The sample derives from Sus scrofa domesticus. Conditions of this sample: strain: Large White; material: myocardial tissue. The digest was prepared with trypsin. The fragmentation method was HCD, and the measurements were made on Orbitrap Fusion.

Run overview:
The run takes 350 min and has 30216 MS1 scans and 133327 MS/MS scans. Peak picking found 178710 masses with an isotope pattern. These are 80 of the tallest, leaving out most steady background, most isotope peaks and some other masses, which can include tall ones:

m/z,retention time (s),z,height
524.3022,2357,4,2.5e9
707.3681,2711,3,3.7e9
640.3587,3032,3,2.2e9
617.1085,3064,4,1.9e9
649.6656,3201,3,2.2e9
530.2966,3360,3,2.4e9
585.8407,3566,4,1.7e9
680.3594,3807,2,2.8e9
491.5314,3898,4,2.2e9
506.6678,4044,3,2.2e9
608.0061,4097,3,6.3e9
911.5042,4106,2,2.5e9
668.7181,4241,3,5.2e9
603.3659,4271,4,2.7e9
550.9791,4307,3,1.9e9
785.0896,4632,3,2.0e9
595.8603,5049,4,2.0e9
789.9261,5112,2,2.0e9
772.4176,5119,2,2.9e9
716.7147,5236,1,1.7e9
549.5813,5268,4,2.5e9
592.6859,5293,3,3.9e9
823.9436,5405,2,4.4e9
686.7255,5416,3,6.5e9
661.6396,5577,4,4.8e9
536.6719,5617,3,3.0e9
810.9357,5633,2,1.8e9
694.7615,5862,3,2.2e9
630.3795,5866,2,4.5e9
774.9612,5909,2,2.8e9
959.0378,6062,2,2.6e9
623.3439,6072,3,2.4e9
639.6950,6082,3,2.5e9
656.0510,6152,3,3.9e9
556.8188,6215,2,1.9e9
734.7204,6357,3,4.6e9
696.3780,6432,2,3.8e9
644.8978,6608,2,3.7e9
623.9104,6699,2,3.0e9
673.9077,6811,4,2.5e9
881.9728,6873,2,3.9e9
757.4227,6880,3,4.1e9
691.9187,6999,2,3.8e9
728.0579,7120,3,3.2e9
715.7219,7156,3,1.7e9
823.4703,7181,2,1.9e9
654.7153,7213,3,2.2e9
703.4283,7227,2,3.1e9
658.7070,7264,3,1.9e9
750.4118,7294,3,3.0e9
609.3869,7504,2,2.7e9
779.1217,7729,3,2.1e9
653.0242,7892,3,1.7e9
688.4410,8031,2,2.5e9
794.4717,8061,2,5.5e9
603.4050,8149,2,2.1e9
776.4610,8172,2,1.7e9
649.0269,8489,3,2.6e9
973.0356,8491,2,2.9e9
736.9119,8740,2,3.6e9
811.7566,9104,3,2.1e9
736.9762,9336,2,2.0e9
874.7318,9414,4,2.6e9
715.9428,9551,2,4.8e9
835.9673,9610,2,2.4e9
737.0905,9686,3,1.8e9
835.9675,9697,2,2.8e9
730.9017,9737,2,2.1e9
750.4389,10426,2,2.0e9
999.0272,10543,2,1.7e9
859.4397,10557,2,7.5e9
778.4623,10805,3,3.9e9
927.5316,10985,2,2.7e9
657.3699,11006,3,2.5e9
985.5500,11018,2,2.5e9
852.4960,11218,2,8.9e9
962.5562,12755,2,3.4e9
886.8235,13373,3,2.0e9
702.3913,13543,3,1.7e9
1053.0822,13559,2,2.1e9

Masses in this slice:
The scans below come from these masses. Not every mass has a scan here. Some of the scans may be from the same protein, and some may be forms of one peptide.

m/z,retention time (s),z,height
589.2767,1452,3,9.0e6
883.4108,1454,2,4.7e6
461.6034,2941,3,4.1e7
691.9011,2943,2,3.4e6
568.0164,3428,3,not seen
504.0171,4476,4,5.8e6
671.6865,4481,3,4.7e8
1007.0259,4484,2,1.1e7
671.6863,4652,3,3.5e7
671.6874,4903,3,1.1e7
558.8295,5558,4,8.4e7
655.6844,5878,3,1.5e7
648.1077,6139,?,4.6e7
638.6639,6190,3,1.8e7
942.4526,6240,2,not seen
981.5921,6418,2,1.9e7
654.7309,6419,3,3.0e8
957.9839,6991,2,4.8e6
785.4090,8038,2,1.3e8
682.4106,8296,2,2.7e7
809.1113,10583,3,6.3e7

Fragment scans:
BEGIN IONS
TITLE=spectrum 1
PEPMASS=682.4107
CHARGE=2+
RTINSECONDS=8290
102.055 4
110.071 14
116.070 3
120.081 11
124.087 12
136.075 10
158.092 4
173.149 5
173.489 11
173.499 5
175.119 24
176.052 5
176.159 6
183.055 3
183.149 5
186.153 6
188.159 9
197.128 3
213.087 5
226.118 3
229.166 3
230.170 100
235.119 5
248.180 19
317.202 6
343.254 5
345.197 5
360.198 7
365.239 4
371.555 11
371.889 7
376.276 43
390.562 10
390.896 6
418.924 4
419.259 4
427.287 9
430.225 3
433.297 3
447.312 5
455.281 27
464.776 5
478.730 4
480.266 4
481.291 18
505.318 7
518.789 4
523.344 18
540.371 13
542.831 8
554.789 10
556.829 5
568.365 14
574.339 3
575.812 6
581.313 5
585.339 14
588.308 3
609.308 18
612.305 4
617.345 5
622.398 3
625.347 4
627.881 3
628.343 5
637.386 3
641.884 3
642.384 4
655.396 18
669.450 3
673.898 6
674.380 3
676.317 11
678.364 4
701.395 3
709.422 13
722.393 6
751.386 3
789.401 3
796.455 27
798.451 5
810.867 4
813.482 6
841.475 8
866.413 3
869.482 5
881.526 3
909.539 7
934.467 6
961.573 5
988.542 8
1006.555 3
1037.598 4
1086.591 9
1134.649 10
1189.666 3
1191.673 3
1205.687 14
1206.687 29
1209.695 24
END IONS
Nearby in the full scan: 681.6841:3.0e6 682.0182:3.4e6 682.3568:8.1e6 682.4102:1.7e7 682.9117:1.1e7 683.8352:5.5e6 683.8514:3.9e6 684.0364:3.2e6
Top candidate: [+229.1629]-PQISWFK[+229.1629] [99%]
Source protein: Myosin-binding protein C, cardiac-type (A0A8D0S2S8)
Peaks accounted for: 120.081 -> imm(F), 230.170 -> intact tag, 376.276 -> y1, 427.287 -> a2, 455.281 -> b2, 523.344 -> y2, 540.371 -> a3, 568.365 -> b3, 637.386 -> b4-H2O, 655.396 -> b4, 673.898 -> precursor-NH3++, 709.422 -> y3, 796.455 -> y4, 813.482 -> a5, 841.475 -> b5, 909.539 -> y5, 988.542 -> b6, 1037.598 -> y6

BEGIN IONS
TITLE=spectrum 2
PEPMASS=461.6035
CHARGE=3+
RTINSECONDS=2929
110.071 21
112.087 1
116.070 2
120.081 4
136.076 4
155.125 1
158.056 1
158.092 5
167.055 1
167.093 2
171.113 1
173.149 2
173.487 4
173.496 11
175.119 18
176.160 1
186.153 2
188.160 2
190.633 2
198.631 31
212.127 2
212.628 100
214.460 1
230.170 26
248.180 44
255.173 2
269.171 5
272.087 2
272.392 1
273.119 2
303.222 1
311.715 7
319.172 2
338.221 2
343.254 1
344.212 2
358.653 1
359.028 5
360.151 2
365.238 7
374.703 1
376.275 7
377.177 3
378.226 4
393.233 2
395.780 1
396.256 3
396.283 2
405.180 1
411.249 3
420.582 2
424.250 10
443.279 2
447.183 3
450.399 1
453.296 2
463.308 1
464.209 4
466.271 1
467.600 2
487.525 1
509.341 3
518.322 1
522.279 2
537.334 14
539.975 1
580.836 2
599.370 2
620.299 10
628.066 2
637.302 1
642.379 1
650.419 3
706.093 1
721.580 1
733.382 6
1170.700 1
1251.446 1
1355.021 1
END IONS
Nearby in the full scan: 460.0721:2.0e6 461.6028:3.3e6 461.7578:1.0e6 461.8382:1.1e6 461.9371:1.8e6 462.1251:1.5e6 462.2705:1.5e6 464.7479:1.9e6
Top candidate: [+229.1629]-H[+57.0215]LIIGVSSDR [90%]
Source protein: ATP synthase subunit gamma (ATP5C1, A0A0B8RW24)
Peaks accounted for: 110.071 -> imm(H), 112.087 -> imm(R-NH3), 158.092 -> y1-NH3, 171.113 -> int. IG, 175.119 -> y1, 212.628 -> b1++, 230.170 -> intact tag, 269.171 -> b2++, 273.119 -> y2-NH3, 360.151 -> y3-NH3, 377.177 -> y3, 396.256 -> a1, 424.250 -> b1, 447.183 -> y4-NH3, 464.209 -> y4, 509.341 -> a2, 537.334 -> b2, 620.299 -> y6, 650.419 -> b3, 733.382 -> y7

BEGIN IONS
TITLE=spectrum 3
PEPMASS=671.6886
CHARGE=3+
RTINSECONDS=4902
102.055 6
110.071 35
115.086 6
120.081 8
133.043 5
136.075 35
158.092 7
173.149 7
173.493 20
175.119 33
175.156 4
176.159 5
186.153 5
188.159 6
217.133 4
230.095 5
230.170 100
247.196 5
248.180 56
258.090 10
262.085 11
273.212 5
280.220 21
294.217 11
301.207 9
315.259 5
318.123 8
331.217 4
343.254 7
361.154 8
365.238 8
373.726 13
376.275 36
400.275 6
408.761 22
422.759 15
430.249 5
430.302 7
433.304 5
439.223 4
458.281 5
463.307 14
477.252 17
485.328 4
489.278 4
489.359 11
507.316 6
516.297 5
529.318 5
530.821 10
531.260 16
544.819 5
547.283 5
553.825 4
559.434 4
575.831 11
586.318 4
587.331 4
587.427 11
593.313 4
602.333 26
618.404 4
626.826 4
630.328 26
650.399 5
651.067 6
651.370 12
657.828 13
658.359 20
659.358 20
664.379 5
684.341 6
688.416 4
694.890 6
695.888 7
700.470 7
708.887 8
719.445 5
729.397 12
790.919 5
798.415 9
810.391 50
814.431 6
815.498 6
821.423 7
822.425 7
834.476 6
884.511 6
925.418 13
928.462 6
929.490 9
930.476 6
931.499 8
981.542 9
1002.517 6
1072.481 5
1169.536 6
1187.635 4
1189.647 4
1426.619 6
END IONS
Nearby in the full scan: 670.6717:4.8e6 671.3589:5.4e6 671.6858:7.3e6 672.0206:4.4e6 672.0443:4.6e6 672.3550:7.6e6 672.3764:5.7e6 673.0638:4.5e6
Top candidate: [+229.1629]-K[+229.1629]PC[+57.0215]PFDGGVYVC[+57.0215]R [99%]
Source protein: Myosin-binding protein C, cardiac-type (A0A8D0S2S8)
Peaks accounted for: 120.081 -> imm(F), 133.043 -> imm(C(cam)), 136.075 -> imm(Y), 158.092 -> y1-NH3, 175.119 -> y1, 230.170 -> intact tag, 294.217 -> b1++, 318.123 -> y2-NH3, 422.759 -> b3++, 544.819 -> b5++, 559.434 -> a1, 587.427 -> b1, 602.333 -> b6++, 659.358 -> b8++, 708.887 -> b9++, 810.391 -> y7, 925.418 -> y8, 1072.481 -> y9, 1169.536 -> y10, 1426.619 -> y12

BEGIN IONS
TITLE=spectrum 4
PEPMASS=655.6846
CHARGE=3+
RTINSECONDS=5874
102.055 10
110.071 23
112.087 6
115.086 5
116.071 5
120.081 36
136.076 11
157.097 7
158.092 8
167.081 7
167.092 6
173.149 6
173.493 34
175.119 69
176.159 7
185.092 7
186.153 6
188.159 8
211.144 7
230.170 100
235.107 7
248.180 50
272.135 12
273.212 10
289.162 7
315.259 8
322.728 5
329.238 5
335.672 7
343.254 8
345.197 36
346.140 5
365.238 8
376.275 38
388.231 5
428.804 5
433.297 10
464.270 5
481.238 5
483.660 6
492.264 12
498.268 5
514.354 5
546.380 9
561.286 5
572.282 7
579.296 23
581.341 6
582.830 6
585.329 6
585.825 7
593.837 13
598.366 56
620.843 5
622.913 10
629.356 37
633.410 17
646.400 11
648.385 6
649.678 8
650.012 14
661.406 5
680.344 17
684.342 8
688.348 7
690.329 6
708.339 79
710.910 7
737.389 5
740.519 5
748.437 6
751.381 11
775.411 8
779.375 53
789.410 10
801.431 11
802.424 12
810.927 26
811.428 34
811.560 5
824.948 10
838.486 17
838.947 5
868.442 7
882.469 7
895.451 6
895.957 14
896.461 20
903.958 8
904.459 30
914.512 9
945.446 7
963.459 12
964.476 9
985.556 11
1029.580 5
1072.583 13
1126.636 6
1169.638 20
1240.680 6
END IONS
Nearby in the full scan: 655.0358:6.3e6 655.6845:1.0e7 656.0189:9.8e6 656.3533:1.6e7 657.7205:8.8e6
Top candidate: [+229.1629]-DFSEAPSFTRPLVNR [99%]
Source protein: Myosin-binding protein C, cardiac-type (A0A8D0S2S8)
Peaks accounted for: 102.055 -> imm(E), 112.087 -> imm(R-NH3), 120.081 -> imm(F), 157.097 -> int. PS-CO, 158.092 -> y1-NH3, 167.081 -> int. PS-H2O, 175.119 -> y1, 185.092 -> int. PS, 211.144 -> int. PL, 230.170 -> intact tag, 235.107 -> int. FS, 272.135 -> y2-NH3, 289.162 -> y2, 345.197 -> b1, 388.231 -> y3, 464.270 -> a2, 492.264 -> b2, 561.286 -> b3-H2O, 579.296 -> b3, 581.341 -> y5-NH3, 585.329 -> y10-NH3++, 593.837 -> y10++, 598.366 -> y5, 620.843 -> y11-NH3++, 629.356 -> y11++, 649.678 -> precursor-H2O+++, 650.012 -> precursor-NH3+++, 680.344 -> a4, 684.342 -> b10++, 690.329 -> b4-H2O, 708.339 -> b4, 737.389 -> y13++, 751.381 -> a5, 779.375 -> b5, 789.410 -> b12++, 810.927 -> y14++, 811.428 -> y14++ isotope, 838.486 -> y7-NH3, 838.947 -> b13++, 945.446 -> b7-H2O, 963.459 -> b7, 985.556 -> y8-NH3, 1072.583 -> y9-NH3, 1169.638 -> y10-NH3, 1240.680 -> y11-NH3

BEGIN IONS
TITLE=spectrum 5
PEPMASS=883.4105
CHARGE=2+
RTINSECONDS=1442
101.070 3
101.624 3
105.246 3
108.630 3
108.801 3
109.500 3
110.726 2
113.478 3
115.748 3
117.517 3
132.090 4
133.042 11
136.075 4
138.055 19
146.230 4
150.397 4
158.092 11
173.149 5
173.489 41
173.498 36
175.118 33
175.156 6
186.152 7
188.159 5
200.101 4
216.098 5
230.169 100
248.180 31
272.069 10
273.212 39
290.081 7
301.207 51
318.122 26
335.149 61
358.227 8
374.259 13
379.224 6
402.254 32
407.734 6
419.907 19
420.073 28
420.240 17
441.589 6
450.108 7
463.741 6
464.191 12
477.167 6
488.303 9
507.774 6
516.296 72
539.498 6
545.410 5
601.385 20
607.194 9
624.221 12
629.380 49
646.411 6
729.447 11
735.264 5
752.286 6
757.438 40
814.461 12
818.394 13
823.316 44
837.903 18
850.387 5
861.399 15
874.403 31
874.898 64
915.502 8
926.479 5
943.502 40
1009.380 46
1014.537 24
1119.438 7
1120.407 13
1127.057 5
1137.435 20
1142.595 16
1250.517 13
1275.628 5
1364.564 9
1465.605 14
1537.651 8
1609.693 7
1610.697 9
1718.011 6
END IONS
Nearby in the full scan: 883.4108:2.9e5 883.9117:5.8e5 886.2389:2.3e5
Top candidate: [+229.1629]-ATNLQGEAQC[+57.0215]EC[+57.0215]R [99%]
Source protein: Myosin-binding protein C, cardiac-type (A0A8D0S2S8)
Peaks accounted for: 101.070 -> imm(Q), 133.042 -> imm(C(cam)), 158.092 -> y1-NH3, 175.118 -> y1, 200.101 -> int. AQ, 216.098 -> int. TN, 230.169 -> intact tag, 272.069 -> int. C[+57.0215]E-H2O, 273.212 -> a1, 290.081 -> int. C[+57.0215]E, 301.207 -> b1, 318.122 -> y2-NH3, 335.149 -> y2, 374.259 -> a2, 402.254 -> b2, 450.108 -> int. C[+57.0215]EC[+57.0215], 464.191 -> y3, 488.303 -> a3, 516.296 -> b3, 601.385 -> a4, 607.194 -> y4-NH3, 624.221 -> y4, 629.380 -> b4, 729.447 -> a5, 752.286 -> y5, 757.438 -> b5, 814.461 -> b6, 823.316 -> y6, 874.403 -> precursor-H2O++, 874.898 -> precursor-NH3++, 915.502 -> a7, 926.479 -> b7-NH3, 943.502 -> b7, 1009.380 -> y8, 1014.537 -> b8, 1119.438 -> y9-H2O, 1120.407 -> y9-NH3, 1137.435 -> y9, 1142.595 -> b9, 1250.517 -> y10, 1364.564 -> y11, 1465.605 -> y12

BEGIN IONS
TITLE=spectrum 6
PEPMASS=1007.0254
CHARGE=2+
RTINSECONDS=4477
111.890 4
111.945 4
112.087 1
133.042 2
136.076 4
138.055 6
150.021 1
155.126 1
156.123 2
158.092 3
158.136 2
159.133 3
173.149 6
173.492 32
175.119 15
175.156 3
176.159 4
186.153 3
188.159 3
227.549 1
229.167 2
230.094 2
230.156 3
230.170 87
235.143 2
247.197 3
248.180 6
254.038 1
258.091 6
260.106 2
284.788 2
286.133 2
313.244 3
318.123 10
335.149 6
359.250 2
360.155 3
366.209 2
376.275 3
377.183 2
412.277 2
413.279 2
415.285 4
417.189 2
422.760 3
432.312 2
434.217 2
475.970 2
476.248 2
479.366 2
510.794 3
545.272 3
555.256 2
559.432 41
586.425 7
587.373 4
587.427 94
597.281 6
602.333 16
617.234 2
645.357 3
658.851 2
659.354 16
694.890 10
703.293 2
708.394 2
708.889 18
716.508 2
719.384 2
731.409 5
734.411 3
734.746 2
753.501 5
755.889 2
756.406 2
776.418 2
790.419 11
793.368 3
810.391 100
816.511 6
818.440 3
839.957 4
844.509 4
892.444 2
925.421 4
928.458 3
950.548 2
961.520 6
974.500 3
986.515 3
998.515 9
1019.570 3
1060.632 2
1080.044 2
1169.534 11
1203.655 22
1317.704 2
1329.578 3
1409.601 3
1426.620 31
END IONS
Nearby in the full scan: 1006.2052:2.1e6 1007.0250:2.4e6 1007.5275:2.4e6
Same neutral mass as scan 3, in a different charge state, but 7 min earlier. Shared peaks include that scan's b6++, b8++, b9++, y1, y7, y8, y10 and y12.
Top candidate: [+229.1629]-K[+229.1629]PC[+57.0215]PFDGGVYVC[+57.0215]R [99%]
Source protein: Myosin-binding protein C, cardiac-type (A0A8D0S2S8)
Peaks accounted for: 112.087 -> imm(R-NH3), 133.042 -> imm(C(cam)), 136.076 -> imm(Y), 158.092 -> y1-NH3, 175.119 -> y1, 230.094 -> int. PC[+57.0215]-CO, 230.170 -> intact tag, 258.091 -> int. PC[+57.0215], 260.106 -> int. VC[+57.0215], 318.123 -> y2-NH3, 335.149 -> y2, 360.155 -> int. PFD, 377.183 -> int. GGVY, 417.189 -> y3-NH3, 434.217 -> y3, 559.432 -> a1, 587.427 -> b1, 597.281 -> y4, 602.333 -> b6++, 617.234 -> int. PC[+57.0215]PFD, 659.354 -> b8++, 708.889 -> b9++, 790.419 -> b10++, 793.368 -> y7-NH3, 810.391 -> y7, 816.511 -> a3, 839.957 -> b11++, 844.509 -> b3, 925.421 -> y8, 998.515 -> precursor-NH3++, 1169.534 -> y10, 1203.655 -> b6, 1317.704 -> b8, 1329.578 -> y11, 1409.601 -> y12-NH3, 1426.620 -> y12

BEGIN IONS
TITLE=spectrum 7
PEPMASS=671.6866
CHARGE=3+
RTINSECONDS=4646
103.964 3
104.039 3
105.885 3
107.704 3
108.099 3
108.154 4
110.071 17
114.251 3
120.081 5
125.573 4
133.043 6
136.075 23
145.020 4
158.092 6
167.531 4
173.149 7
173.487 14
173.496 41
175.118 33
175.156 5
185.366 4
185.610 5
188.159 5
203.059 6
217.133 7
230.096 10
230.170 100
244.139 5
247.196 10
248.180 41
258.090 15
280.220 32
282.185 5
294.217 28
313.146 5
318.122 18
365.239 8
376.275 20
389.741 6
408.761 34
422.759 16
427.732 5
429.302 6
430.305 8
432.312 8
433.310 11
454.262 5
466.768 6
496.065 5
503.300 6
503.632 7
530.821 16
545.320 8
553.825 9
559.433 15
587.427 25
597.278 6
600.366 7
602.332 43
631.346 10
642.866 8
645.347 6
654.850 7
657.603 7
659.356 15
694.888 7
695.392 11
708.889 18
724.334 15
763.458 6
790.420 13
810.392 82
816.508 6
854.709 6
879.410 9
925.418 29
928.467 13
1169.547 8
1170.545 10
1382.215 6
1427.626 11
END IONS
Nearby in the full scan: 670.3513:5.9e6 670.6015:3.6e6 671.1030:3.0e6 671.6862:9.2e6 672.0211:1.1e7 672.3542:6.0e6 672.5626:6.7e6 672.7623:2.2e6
Same neutral mass as scan 6, at another charge, but 3 min later. Shared peaks include scan 6's b8++, b9++, b10++, y1, y4, y7, y8 and y10.
Top candidate: [+229.1629]-K[+229.1629]PC[+57.0215]PFDGGVYVC[+57.0215]R [99%]
Source protein: Myosin-binding protein C, cardiac-type (A0A8D0S2S8)
Peaks accounted for: 120.081 -> imm(F), 133.043 -> imm(C(cam)), 136.075 -> imm(Y), 158.092 -> y1-NH3, 175.118 -> y1, 230.170 -> intact tag, 294.217 -> b1++, 318.122 -> y2-NH3, 422.759 -> b3++, 559.433 -> a1, 587.427 -> b1, 597.278 -> y4, 602.332 -> b6++, 659.356 -> b8++, 708.889 -> b9++, 790.420 -> b10++, 810.392 -> y7, 816.508 -> a3, 925.418 -> y8, 1169.547 -> y10, 1170.545 -> y10 isotope

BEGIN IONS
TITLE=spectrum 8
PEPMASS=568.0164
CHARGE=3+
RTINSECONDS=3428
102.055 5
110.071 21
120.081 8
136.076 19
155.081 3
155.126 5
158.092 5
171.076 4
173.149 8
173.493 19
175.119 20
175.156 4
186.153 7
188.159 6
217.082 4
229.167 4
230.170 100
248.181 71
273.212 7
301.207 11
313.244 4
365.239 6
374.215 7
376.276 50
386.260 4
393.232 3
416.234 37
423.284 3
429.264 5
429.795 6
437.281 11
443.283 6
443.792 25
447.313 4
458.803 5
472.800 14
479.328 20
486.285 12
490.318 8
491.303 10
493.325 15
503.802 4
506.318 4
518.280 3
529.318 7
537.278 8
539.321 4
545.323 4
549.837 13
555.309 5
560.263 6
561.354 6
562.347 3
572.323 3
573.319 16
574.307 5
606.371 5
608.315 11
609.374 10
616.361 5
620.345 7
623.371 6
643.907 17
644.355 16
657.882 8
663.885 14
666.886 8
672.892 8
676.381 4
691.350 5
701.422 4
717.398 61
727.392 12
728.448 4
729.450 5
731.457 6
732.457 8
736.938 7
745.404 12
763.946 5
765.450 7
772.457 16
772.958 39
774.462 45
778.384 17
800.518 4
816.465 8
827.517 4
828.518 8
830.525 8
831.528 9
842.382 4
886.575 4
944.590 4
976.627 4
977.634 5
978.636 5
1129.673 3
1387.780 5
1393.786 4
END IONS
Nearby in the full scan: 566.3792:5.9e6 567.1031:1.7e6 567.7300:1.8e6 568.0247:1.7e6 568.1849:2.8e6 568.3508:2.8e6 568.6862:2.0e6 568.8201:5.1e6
Top candidate: [+229.1629]-ADIK[+229.1629]VPEDK[+229.1629] [99%]
Source protein: ATP synthase subunit gamma (ATP5C1, A0A0B8RW24)
Peaks accounted for: 102.055 -> imm(E), 230.170 -> intact tag, 273.212 -> a1, 301.207 -> b1, 376.276 -> y1, 416.234 -> b2, 443.792 -> b4++, 491.303 -> y2, 493.325 -> b5++, 529.318 -> b3, 606.371 -> b7++, 620.345 -> y3, 643.907 -> y7++, 663.885 -> b8++, 701.422 -> y8++, 717.398 -> y4, 816.465 -> y5, 886.575 -> b4

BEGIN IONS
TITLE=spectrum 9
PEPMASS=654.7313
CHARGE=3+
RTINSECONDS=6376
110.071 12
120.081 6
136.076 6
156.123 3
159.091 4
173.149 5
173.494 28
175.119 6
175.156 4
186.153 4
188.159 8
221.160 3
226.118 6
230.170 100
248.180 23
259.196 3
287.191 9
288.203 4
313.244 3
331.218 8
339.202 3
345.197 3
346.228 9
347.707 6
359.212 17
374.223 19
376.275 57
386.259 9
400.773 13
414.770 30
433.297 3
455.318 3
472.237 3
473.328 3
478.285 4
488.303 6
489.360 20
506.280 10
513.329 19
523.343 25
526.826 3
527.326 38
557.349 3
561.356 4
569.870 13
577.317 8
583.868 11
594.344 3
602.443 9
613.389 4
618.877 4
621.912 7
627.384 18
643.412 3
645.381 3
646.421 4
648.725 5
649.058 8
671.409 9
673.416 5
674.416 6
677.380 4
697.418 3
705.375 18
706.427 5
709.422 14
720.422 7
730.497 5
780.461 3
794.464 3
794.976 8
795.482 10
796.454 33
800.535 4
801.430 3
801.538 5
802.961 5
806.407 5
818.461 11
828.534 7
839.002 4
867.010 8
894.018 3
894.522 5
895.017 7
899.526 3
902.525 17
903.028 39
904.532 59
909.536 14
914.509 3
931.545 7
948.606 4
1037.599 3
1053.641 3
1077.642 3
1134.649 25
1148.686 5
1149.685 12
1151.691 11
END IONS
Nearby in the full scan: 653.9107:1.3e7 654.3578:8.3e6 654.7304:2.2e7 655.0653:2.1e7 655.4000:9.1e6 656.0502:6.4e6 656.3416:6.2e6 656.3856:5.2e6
Compared with scan 1, the neutral mass is about 598.37 Da heavier. Recurring here: that scan's y1, y2, y3, y4, y5 and y6. Shifted by that mass: that scan's b2 to 1053.641 (b6 here).
Top candidate: [+229.1629]-GSPK[+229.1629]PQISWFK[+229.1629] [99%]
Source protein: Myosin-binding protein C, cardiac-type (A0A8D0S2S8)
Peaks accounted for: 120.081 -> imm(F), 159.091 -> imm(W), 230.170 -> intact tag, 259.196 -> a1, 287.191 -> b1, 339.202 -> int. PQI, 346.228 -> a2, 374.223 -> b2, 376.275 -> y1, 414.770 -> b4++, 523.343 -> y2, 527.326 -> b6++, 583.868 -> b7++, 618.877 -> b8-NH3++, 627.384 -> b8++, 648.725 -> precursor-H2O+++, 649.058 -> precursor-NH3+++, 709.422 -> y3, 720.422 -> b9++, 794.976 -> y9++, 795.482 -> y9++ isotope, 796.454 -> y4, 800.535 -> a4, 828.534 -> b4, 909.536 -> y5, 1037.599 -> y6, 1053.641 -> b6, 1134.649 -> y7

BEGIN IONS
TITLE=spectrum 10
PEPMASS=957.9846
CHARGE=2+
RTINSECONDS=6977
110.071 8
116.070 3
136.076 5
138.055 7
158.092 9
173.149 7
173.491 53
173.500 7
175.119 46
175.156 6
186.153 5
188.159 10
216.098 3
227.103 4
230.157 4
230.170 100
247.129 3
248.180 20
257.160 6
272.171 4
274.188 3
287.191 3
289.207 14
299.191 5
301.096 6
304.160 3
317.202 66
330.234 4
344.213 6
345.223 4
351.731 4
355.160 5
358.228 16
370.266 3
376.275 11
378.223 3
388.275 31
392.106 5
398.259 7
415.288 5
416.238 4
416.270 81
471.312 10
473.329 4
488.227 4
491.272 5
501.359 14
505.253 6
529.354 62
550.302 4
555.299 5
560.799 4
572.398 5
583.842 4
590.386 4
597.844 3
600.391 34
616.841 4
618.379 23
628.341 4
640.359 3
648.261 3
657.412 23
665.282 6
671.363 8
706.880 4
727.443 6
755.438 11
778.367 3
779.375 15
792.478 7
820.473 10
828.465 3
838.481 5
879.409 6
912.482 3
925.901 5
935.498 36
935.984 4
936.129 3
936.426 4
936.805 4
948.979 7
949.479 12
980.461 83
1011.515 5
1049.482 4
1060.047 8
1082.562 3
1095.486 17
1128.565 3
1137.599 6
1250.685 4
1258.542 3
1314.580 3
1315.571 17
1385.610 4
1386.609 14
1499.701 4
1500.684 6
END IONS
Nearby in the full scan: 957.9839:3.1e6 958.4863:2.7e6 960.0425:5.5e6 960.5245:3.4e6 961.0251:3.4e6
Top candidate: [+229.1629]-SVIAGYN[+0.9840]TTLC[+57.0215]C[+57.0215]AVR [99%]
Source protein: Myosin-binding protein C, cardiac-type (A0A8D0S2S8)
Peaks accounted for: 136.076 -> imm(Y), 158.092 -> y1-NH3, 175.119 -> y1, 230.170 -> intact tag, 257.160 -> y2-NH3, 274.188 -> y2, 289.207 -> a1, 317.202 -> b1, 345.223 -> y3, 388.275 -> a2, 392.106 -> int. C[+57.0215]C[+57.0215]A, 398.259 -> b2-H2O, 416.270 -> b2, 488.227 -> y4-NH3, 501.359 -> a3, 505.253 -> y4, 529.354 -> b3, 572.398 -> a4, 600.391 -> b4, 648.261 -> y5-NH3, 657.412 -> b5, 665.282 -> y5, 778.367 -> y6, 792.478 -> a6, 820.473 -> b6, 879.409 -> y7, 935.498 -> b7, 948.979 -> precursor-H2O++, 949.479 -> precursor-H2O++ isotope, 980.461 -> y8, 1095.486 -> y9, 1137.599 -> b9, 1250.685 -> b10, 1258.542 -> y10, 1315.571 -> y11, 1386.609 -> y12, 1499.701 -> y13

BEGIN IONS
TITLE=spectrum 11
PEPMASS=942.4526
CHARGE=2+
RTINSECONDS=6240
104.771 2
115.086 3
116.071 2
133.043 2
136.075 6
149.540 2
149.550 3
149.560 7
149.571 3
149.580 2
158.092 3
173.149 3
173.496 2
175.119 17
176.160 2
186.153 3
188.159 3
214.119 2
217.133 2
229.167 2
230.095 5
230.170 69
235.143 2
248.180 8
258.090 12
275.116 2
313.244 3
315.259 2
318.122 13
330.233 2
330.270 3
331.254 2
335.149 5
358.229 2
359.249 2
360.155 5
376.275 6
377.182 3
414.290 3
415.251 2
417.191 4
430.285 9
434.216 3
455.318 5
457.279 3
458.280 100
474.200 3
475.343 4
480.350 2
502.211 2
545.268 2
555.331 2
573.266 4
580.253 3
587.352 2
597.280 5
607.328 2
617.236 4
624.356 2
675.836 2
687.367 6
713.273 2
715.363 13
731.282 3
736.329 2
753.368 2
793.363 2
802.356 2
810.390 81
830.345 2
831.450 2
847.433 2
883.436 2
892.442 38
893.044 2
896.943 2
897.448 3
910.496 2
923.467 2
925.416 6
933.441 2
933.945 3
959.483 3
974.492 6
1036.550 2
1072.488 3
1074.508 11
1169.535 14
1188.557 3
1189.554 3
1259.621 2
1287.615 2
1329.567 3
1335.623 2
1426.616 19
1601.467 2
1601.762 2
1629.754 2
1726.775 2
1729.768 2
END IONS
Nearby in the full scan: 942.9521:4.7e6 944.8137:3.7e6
Compared with scan 6, this peptide measures about 129.15 Da lighter. The peaks in common include that scan's y2, y3, y4, y7, y8, y10, y11 and y12. Shifted by that mass: that scan's b1 to 458.280, b3 to 715.363, b6 to 1074.508, b8 to 1188.557.
Top candidate: [+229.1629]-K[+100.0160]PC[+57.0215]PFDGGVYVC[+57.0215]R [90%]
Source protein: Myosin-binding protein C, cardiac-type (A0A8D0S2S8)
Peaks accounted for: 133.043 -> imm(C(cam)), 136.075 -> imm(Y), 158.092 -> y1-NH3, 175.119 -> y1, 214.119 -> int. GGV, 230.095 -> int. PC[+57.0215]-CO, 230.170 -> intact tag, 258.090 -> int. PC[+57.0215], 318.122 -> y2-NH3, 335.149 -> y2, 360.155 -> int. PFD, 377.182 -> int. GGVY, 417.191 -> y3-NH3, 430.285 -> a1, 434.216 -> y3, 458.280 -> b1, 474.200 -> int. PFDGG, 502.211 -> int. PC[+57.0215]PF, 555.331 -> b2, 573.266 -> int. PFDGGV, 580.253 -> y4-NH3, 597.280 -> y4, 617.236 -> int. PC[+57.0215]PFD, 687.367 -> a3, 715.363 -> b3, 753.368 -> y6, 793.363 -> y7-NH3, 810.390 -> y7, 925.416 -> y8, 933.441 -> precursor-H2O++, 933.945 -> precursor-NH3++, 959.483 -> b5, 1072.488 -> y9, 1074.508 -> b6, 1169.535 -> y10, 1188.557 -> b8, 1189.554 -> b8 isotope, 1259.621 -> a9, 1287.615 -> b9, 1329.567 -> y11, 1426.616 -> y12

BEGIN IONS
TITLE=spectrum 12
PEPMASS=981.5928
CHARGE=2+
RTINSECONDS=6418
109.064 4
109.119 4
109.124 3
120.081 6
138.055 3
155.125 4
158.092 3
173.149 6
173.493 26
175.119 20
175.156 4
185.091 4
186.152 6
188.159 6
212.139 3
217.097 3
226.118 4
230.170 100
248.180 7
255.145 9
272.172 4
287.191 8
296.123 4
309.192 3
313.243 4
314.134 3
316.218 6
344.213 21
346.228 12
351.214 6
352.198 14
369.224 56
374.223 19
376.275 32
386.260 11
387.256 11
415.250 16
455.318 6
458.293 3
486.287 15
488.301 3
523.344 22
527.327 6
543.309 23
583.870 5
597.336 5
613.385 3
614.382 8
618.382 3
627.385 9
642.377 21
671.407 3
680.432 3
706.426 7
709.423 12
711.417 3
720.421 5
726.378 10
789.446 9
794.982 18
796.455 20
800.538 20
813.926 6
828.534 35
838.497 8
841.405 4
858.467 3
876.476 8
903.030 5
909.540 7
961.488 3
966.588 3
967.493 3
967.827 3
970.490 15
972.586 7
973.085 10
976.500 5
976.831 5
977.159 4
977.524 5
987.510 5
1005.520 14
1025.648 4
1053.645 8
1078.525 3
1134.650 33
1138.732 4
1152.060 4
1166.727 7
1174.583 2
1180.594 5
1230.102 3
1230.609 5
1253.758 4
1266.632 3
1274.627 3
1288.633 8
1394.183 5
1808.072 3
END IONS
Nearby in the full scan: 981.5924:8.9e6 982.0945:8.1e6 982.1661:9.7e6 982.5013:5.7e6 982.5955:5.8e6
Same neutral mass as scan 9, in a different charge state. The peaks in common include scan 9's b9++, y1, y2, y3, y4, y5, y7 and y9++.
Top candidate: [+229.1629]-GSPK[+229.1629]PQISWFK[+229.1629] [99%]
Source protein: Myosin-binding protein C, cardiac-type (A0A8D0S2S8)
Peaks accounted for: 120.081 -> imm(F), 230.170 -> intact tag, 287.191 -> b1, 346.228 -> a2, 374.223 -> b2, 376.275 -> y1, 523.344 -> y2, 527.327 -> b6++, 583.870 -> b7++, 618.382 -> b8-H2O++, 627.385 -> b8++, 680.432 -> int. PK[+229.1629]PQ, 709.423 -> y3, 711.417 -> b9-H2O++, 720.421 -> b9++, 794.982 -> y9++, 796.455 -> y4, 800.538 -> a4, 828.534 -> b4, 838.497 -> y10++, 909.540 -> y5, 972.586 -> precursor-H2O++, 973.085 -> precursor-NH3++, 1025.648 -> a6, 1053.645 -> b6, 1134.650 -> y7, 1138.732 -> a7, 1166.727 -> b7, 1253.758 -> b8
Probable second peptide in the scan: [+229.1629]-NAAGVFSEPSESTGAITVRDEVEPPR, 3+, precursor 982.17. Ions: 175.119 -> y1, 272.172 -> y2, 369.224 -> y3, 415.250 -> b2, 486.287 -> b3, 543.309 -> b4, 597.336 -> y5, 642.377 -> b5, 726.378 -> y6, 789.446 -> b6, 841.405 -> y7, 876.476 -> b7, 1005.520 -> b8

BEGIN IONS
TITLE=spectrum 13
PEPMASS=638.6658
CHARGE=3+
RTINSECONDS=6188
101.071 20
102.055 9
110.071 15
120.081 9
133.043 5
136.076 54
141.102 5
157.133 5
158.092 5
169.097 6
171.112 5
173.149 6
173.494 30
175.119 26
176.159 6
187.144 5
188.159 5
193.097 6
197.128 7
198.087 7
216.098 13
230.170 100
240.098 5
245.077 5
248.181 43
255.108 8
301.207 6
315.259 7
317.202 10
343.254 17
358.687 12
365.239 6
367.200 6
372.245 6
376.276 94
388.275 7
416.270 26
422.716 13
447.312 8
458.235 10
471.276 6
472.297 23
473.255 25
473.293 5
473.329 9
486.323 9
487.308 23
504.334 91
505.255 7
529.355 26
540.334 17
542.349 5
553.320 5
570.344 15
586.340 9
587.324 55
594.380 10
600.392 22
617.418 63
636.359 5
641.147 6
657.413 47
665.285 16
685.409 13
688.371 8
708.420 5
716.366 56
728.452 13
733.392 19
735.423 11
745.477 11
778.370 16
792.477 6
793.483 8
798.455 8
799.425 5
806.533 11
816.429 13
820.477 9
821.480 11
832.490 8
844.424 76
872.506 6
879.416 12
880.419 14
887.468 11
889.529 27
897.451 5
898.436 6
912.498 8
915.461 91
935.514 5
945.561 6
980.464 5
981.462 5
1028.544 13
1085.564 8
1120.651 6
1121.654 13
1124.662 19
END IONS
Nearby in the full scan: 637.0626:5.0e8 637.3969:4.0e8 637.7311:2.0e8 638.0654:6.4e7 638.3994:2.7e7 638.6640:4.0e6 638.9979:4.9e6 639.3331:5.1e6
Compared with scan 10, this peptide measures about 0.98 Da lighter. Recurring here: that scan's b5, b6, y1, y4, y5, y6, y7 and y8.
Top candidate: [+229.1629]-SVIAGYNTTLC[+57.0215]C[+57.0215]AVR [99%]
Source protein: Myosin-binding protein C, cardiac-type (A0A8D0S2S8)
Peaks accounted for: 133.043 -> imm(C(cam)), 136.076 -> imm(Y), 158.092 -> y1-NH3, 175.119 -> y1, 230.170 -> intact tag, 317.202 -> b1, 388.275 -> a2, 416.270 -> b2, 505.255 -> y4, 529.355 -> b3, 600.392 -> b4, 657.413 -> b5, 665.285 -> y5, 778.370 -> y6, 792.477 -> a6, 820.477 -> b6, 879.416 -> y7, 980.464 -> y8, 981.462 -> y8 isotope

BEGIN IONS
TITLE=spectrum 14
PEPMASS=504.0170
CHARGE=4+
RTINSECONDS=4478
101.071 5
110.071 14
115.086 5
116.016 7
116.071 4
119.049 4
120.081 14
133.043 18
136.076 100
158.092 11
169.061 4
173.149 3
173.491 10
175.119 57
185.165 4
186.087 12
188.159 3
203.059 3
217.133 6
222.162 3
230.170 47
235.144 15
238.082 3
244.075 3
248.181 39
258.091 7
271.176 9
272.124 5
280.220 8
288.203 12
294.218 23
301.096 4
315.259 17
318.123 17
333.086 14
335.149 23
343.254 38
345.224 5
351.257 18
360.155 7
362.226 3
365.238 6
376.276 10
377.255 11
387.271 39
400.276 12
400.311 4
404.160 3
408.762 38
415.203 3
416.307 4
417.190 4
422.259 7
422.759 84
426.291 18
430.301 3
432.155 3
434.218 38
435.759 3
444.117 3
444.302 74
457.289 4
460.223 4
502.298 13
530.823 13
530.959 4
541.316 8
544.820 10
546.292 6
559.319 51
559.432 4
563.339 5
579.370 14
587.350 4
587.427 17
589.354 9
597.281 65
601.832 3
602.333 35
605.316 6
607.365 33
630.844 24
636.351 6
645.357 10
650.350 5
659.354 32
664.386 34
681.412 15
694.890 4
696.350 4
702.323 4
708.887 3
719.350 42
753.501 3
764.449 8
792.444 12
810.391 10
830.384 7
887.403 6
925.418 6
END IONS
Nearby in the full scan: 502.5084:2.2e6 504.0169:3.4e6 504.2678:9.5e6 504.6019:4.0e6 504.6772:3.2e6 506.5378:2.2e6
The same neutral mass as scan 7, at another charge, but 3 min earlier. Recurring here: scan 7's b3++, b6++, b8++, b9++, y1, y4, y7 and y8.
Top candidate: [+229.1629]-K[+229.1629]PC[+57.0215]PFDGGVYVC[+57.0215]R [99%]
Source protein: Myosin-binding protein C, cardiac-type (A0A8D0S2S8)
Peaks accounted for: 120.081 -> imm(F), 133.043 -> imm(C(cam)), 136.076 -> imm(Y), 158.092 -> y1-NH3, 175.119 -> y1, 230.170 -> intact tag, 294.218 -> b1++, 318.123 -> y2-NH3, 335.149 -> y2, 360.155 -> int. PFD, 417.190 -> y3-NH3, 422.759 -> b3++, 434.218 -> y3, 544.820 -> b5++, 559.432 -> a1, 587.427 -> b1, 597.281 -> y4, 602.333 -> b6++, 630.844 -> b7++, 650.350 -> b8-H2O++, 659.354 -> b8++, 696.350 -> y5, 708.887 -> b9++, 810.391 -> y7, 925.418 -> y8
Probable second peptide in the scan: [+229.1629]-ITYGQC[+57.0215]GDVLR, 3+, precursor 504.27. Ions: 288.203 -> y2, 387.271 -> y3, 444.302 -> b2, 502.298 -> y4, 559.319 -> y5, 607.365 -> b3, 664.386 -> b4, 719.350 -> y6, 792.444 -> b5

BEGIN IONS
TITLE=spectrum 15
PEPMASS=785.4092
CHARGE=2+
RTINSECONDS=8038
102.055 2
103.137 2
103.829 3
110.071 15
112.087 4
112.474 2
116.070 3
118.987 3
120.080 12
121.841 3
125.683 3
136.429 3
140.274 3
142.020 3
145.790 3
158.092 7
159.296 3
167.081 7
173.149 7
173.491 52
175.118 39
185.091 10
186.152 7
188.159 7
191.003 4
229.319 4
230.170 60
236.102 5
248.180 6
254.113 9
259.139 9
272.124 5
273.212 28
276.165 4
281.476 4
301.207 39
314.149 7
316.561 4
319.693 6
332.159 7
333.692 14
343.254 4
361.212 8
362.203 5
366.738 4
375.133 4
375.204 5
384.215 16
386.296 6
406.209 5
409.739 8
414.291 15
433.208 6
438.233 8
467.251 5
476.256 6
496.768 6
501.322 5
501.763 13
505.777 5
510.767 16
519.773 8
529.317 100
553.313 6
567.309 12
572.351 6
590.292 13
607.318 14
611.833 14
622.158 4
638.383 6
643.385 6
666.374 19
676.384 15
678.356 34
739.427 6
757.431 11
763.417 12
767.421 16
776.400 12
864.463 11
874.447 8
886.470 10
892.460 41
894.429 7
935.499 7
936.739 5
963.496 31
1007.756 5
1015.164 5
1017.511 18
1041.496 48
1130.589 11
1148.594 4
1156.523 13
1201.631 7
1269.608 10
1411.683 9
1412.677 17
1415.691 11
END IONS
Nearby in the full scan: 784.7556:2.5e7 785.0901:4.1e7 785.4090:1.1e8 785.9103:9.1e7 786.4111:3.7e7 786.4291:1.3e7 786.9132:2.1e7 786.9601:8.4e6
Top candidate: [+229.1629]-ALDFSEAPSFTR [99%]
Source protein: Myosin-binding protein C, cardiac-type (A0A8D0S2S8)
Peaks accounted for: 102.055 -> imm(E), 112.087 -> imm(R-NH3), 120.080 -> imm(F), 158.092 -> y1-NH3, 167.081 -> int. PS-H2O, 175.118 -> y1, 185.091 -> int. PS, 230.170 -> intact tag, 259.139 -> y2-NH3, 273.212 -> a1, 276.165 -> y2, 301.207 -> b1, 314.149 -> int. PSF-H2O, 332.159 -> int. PSF, 386.296 -> a2, 406.209 -> y3-NH3, 414.291 -> b2, 433.208 -> int. PSFT, 501.322 -> a3, 529.317 -> b3, 590.292 -> y5-NH3, 607.318 -> y5, 676.384 -> b4, 678.356 -> y6, 763.417 -> b5, 776.400 -> precursor-H2O++, 864.463 -> a6, 874.447 -> b6-H2O, 892.460 -> b6, 894.429 -> y8, 935.499 -> a7, 963.496 -> b7, 1041.496 -> y9, 1156.523 -> y10, 1269.608 -> y11

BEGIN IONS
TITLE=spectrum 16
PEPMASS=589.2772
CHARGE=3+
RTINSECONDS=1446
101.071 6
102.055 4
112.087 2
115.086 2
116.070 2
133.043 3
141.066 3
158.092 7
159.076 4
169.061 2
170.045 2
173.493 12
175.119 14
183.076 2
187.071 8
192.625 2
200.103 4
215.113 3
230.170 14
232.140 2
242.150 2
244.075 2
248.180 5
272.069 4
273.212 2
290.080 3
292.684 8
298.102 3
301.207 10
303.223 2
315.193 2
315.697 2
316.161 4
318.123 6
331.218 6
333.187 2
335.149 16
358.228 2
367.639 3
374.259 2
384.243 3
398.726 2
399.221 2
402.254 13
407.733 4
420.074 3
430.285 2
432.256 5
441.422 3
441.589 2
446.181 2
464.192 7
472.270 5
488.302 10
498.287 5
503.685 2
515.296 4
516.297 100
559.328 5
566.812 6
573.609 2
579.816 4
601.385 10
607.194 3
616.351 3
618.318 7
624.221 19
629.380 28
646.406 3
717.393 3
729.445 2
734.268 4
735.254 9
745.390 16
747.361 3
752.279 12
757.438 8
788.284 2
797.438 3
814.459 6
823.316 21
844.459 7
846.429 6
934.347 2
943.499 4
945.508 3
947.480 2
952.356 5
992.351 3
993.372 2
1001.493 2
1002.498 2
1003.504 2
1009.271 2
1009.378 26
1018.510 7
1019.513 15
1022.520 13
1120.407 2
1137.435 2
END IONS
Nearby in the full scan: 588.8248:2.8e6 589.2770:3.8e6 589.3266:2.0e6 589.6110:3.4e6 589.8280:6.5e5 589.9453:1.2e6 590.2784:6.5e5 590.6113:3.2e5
Same neutral mass as scan 5, at another charge and at about the same time. Recurring here: that scan's y1, y2, y3, y4, y5, y6, y8 and y9.
Top candidate: [+229.1629]-ATNLQGEAQC[+57.0215]EC[+57.0215]R [99%]
Source protein: Myosin-binding protein C, cardiac-type (A0A8D0S2S8)
Peaks accounted for: 101.071 -> imm(Q), 102.055 -> imm(E), 112.087 -> imm(R-NH3), 133.043 -> imm(C(cam)), 158.092 -> y1-NH3, 159.076 -> int. GE-CO, 169.061 -> int. GE-H2O, 175.119 -> y1, 187.071 -> int. GE, 200.103 -> int. AQ, 230.170 -> intact tag, 242.150 -> int. LQ, 272.069 -> int. C[+57.0215]E-H2O, 273.212 -> a1, 290.080 -> int. C[+57.0215]E, 301.207 -> b1, 318.123 -> y2-NH3, 335.149 -> y2, 367.639 -> y5-H2O++, 374.259 -> a2, 384.243 -> b2-H2O, 402.254 -> b2, 446.181 -> y3-H2O, 464.192 -> y3, 488.302 -> a3, 498.287 -> b3-H2O, 516.297 -> b3, 601.385 -> a4, 607.194 -> y4-NH3, 624.221 -> y4, 629.380 -> b4, 729.445 -> a5, 734.268 -> y5-H2O, 735.254 -> y5-NH3, 752.279 -> y5, 757.438 -> b5, 797.438 -> b6-NH3, 814.459 -> b6, 823.316 -> y6, 934.347 -> y7-H2O, 943.499 -> b7, 952.356 -> y7, 992.351 -> y8-NH3, 1009.378 -> y8, 1120.407 -> y9-NH3, 1137.435 -> y9
Probable second peptide in the scan: [+229.1629]-TVEGEVTGR, 2+, precursor 588.82. Ions: 232.140 -> y2, 333.187 -> y3, 430.285 -> b2, 432.256 -> y4, 559.328 -> b3, 616.351 -> b4, 618.318 -> y6, 745.390 -> b5, 747.361 -> y7, 844.459 -> b6, 846.429 -> y8, 945.508 -> b7

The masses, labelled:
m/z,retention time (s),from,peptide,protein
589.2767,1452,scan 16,[+229.1629]-ATNLQGEAQC[+57.0215]EC[+57.0215]R,"Myosin-binding protein C, cardiac-type (A0A8D0S2S8)"
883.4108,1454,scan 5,[+229.1629]-ATNLQGEAQC[+57.0215]EC[+57.0215]R,"Myosin-binding protein C, cardiac-type (A0A8D0S2S8)"
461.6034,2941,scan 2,[+229.1629]-H[+57.0215]LIIGVSSDR,ATP5C1
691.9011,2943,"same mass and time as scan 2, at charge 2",[+229.1629]-H[+57.0215]LIIGVSSDR,ATP5C1
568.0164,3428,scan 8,[+229.1629]-ADIK[+229.1629]VPEDK[+229.1629],ATP5C1
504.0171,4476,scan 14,[+229.1629]-K[+229.1629]PC[+57.0215]PFDGGVYVC[+57.0215]R,"Myosin-binding protein C, cardiac-type (A0A8D0S2S8)"
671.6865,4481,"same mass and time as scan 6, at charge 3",[+229.1629]-K[+229.1629]PC[+57.0215]PFDGGVYVC[+57.0215]R,"Myosin-binding protein C, cardiac-type (A0A8D0S2S8)"
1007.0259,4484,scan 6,[+229.1629]-K[+229.1629]PC[+57.0215]PFDGGVYVC[+57.0215]R,"Myosin-binding protein C, cardiac-type (A0A8D0S2S8)"
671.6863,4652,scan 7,[+229.1629]-K[+229.1629]PC[+57.0215]PFDGGVYVC[+57.0215]R,"Myosin-binding protein C, cardiac-type (A0A8D0S2S8)"
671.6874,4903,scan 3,[+229.1629]-K[+229.1629]PC[+57.0215]PFDGGVYVC[+57.0215]R,"Myosin-binding protein C, cardiac-type (A0A8D0S2S8)"
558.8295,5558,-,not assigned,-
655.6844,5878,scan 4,[+229.1629]-DFSEAPSFTRPLVNR,"Myosin-binding protein C, cardiac-type (A0A8D0S2S8)"
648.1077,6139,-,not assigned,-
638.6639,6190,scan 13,[+229.1629]-SVIAGYNTTLC[+57.0215]C[+57.0215]AVR,"Myosin-binding protein C, cardiac-type (A0A8D0S2S8)"
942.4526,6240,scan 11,[+229.1629]-K[+100.0160]PC[+57.0215]PFDGGVYVC[+57.0215]R,"Myosin-binding protein C, cardiac-type (A0A8D0S2S8)"
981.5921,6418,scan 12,[+229.1629]-GSPK[+229.1629]PQISWFK[+229.1629],"Myosin-binding protein C, cardiac-type (A0A8D0S2S8)"
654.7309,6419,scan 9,[+229.1629]-GSPK[+229.1629]PQISWFK[+229.1629],"Myosin-binding protein C, cardiac-type (A0A8D0S2S8)"
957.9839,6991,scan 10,[+229.1629]-SVIAGYN[+0.9840]TTLC[+57.0215]C[+57.0215]AVR,"Myosin-binding protein C, cardiac-type (A0A8D0S2S8)"
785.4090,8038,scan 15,[+229.1629]-ALDFSEAPSFTR,"Myosin-binding protein C, cardiac-type (A0A8D0S2S8)"
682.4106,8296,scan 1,[+229.1629]-PQISWFK[+229.1629],"Myosin-binding protein C, cardiac-type (A0A8D0S2S8)"
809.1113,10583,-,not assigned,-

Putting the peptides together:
- Scans 1, 3, 4, 5, 6, 7, 9, 10, 11, 12, 13, 14, 15 and 16: 7 peptides of Myosin-binding protein C, cardiac-type (A0A8D0S2S8). These scans cover residues 1174-1216 and 1242-1267 of its 1274 residues.
- Scans 2 and 8: 2 peptides of ATP synthase subunit gamma (ATP5C1, A0A0B8RW24). These scans cover residues 80-88 and 91-100 of its 298 residues.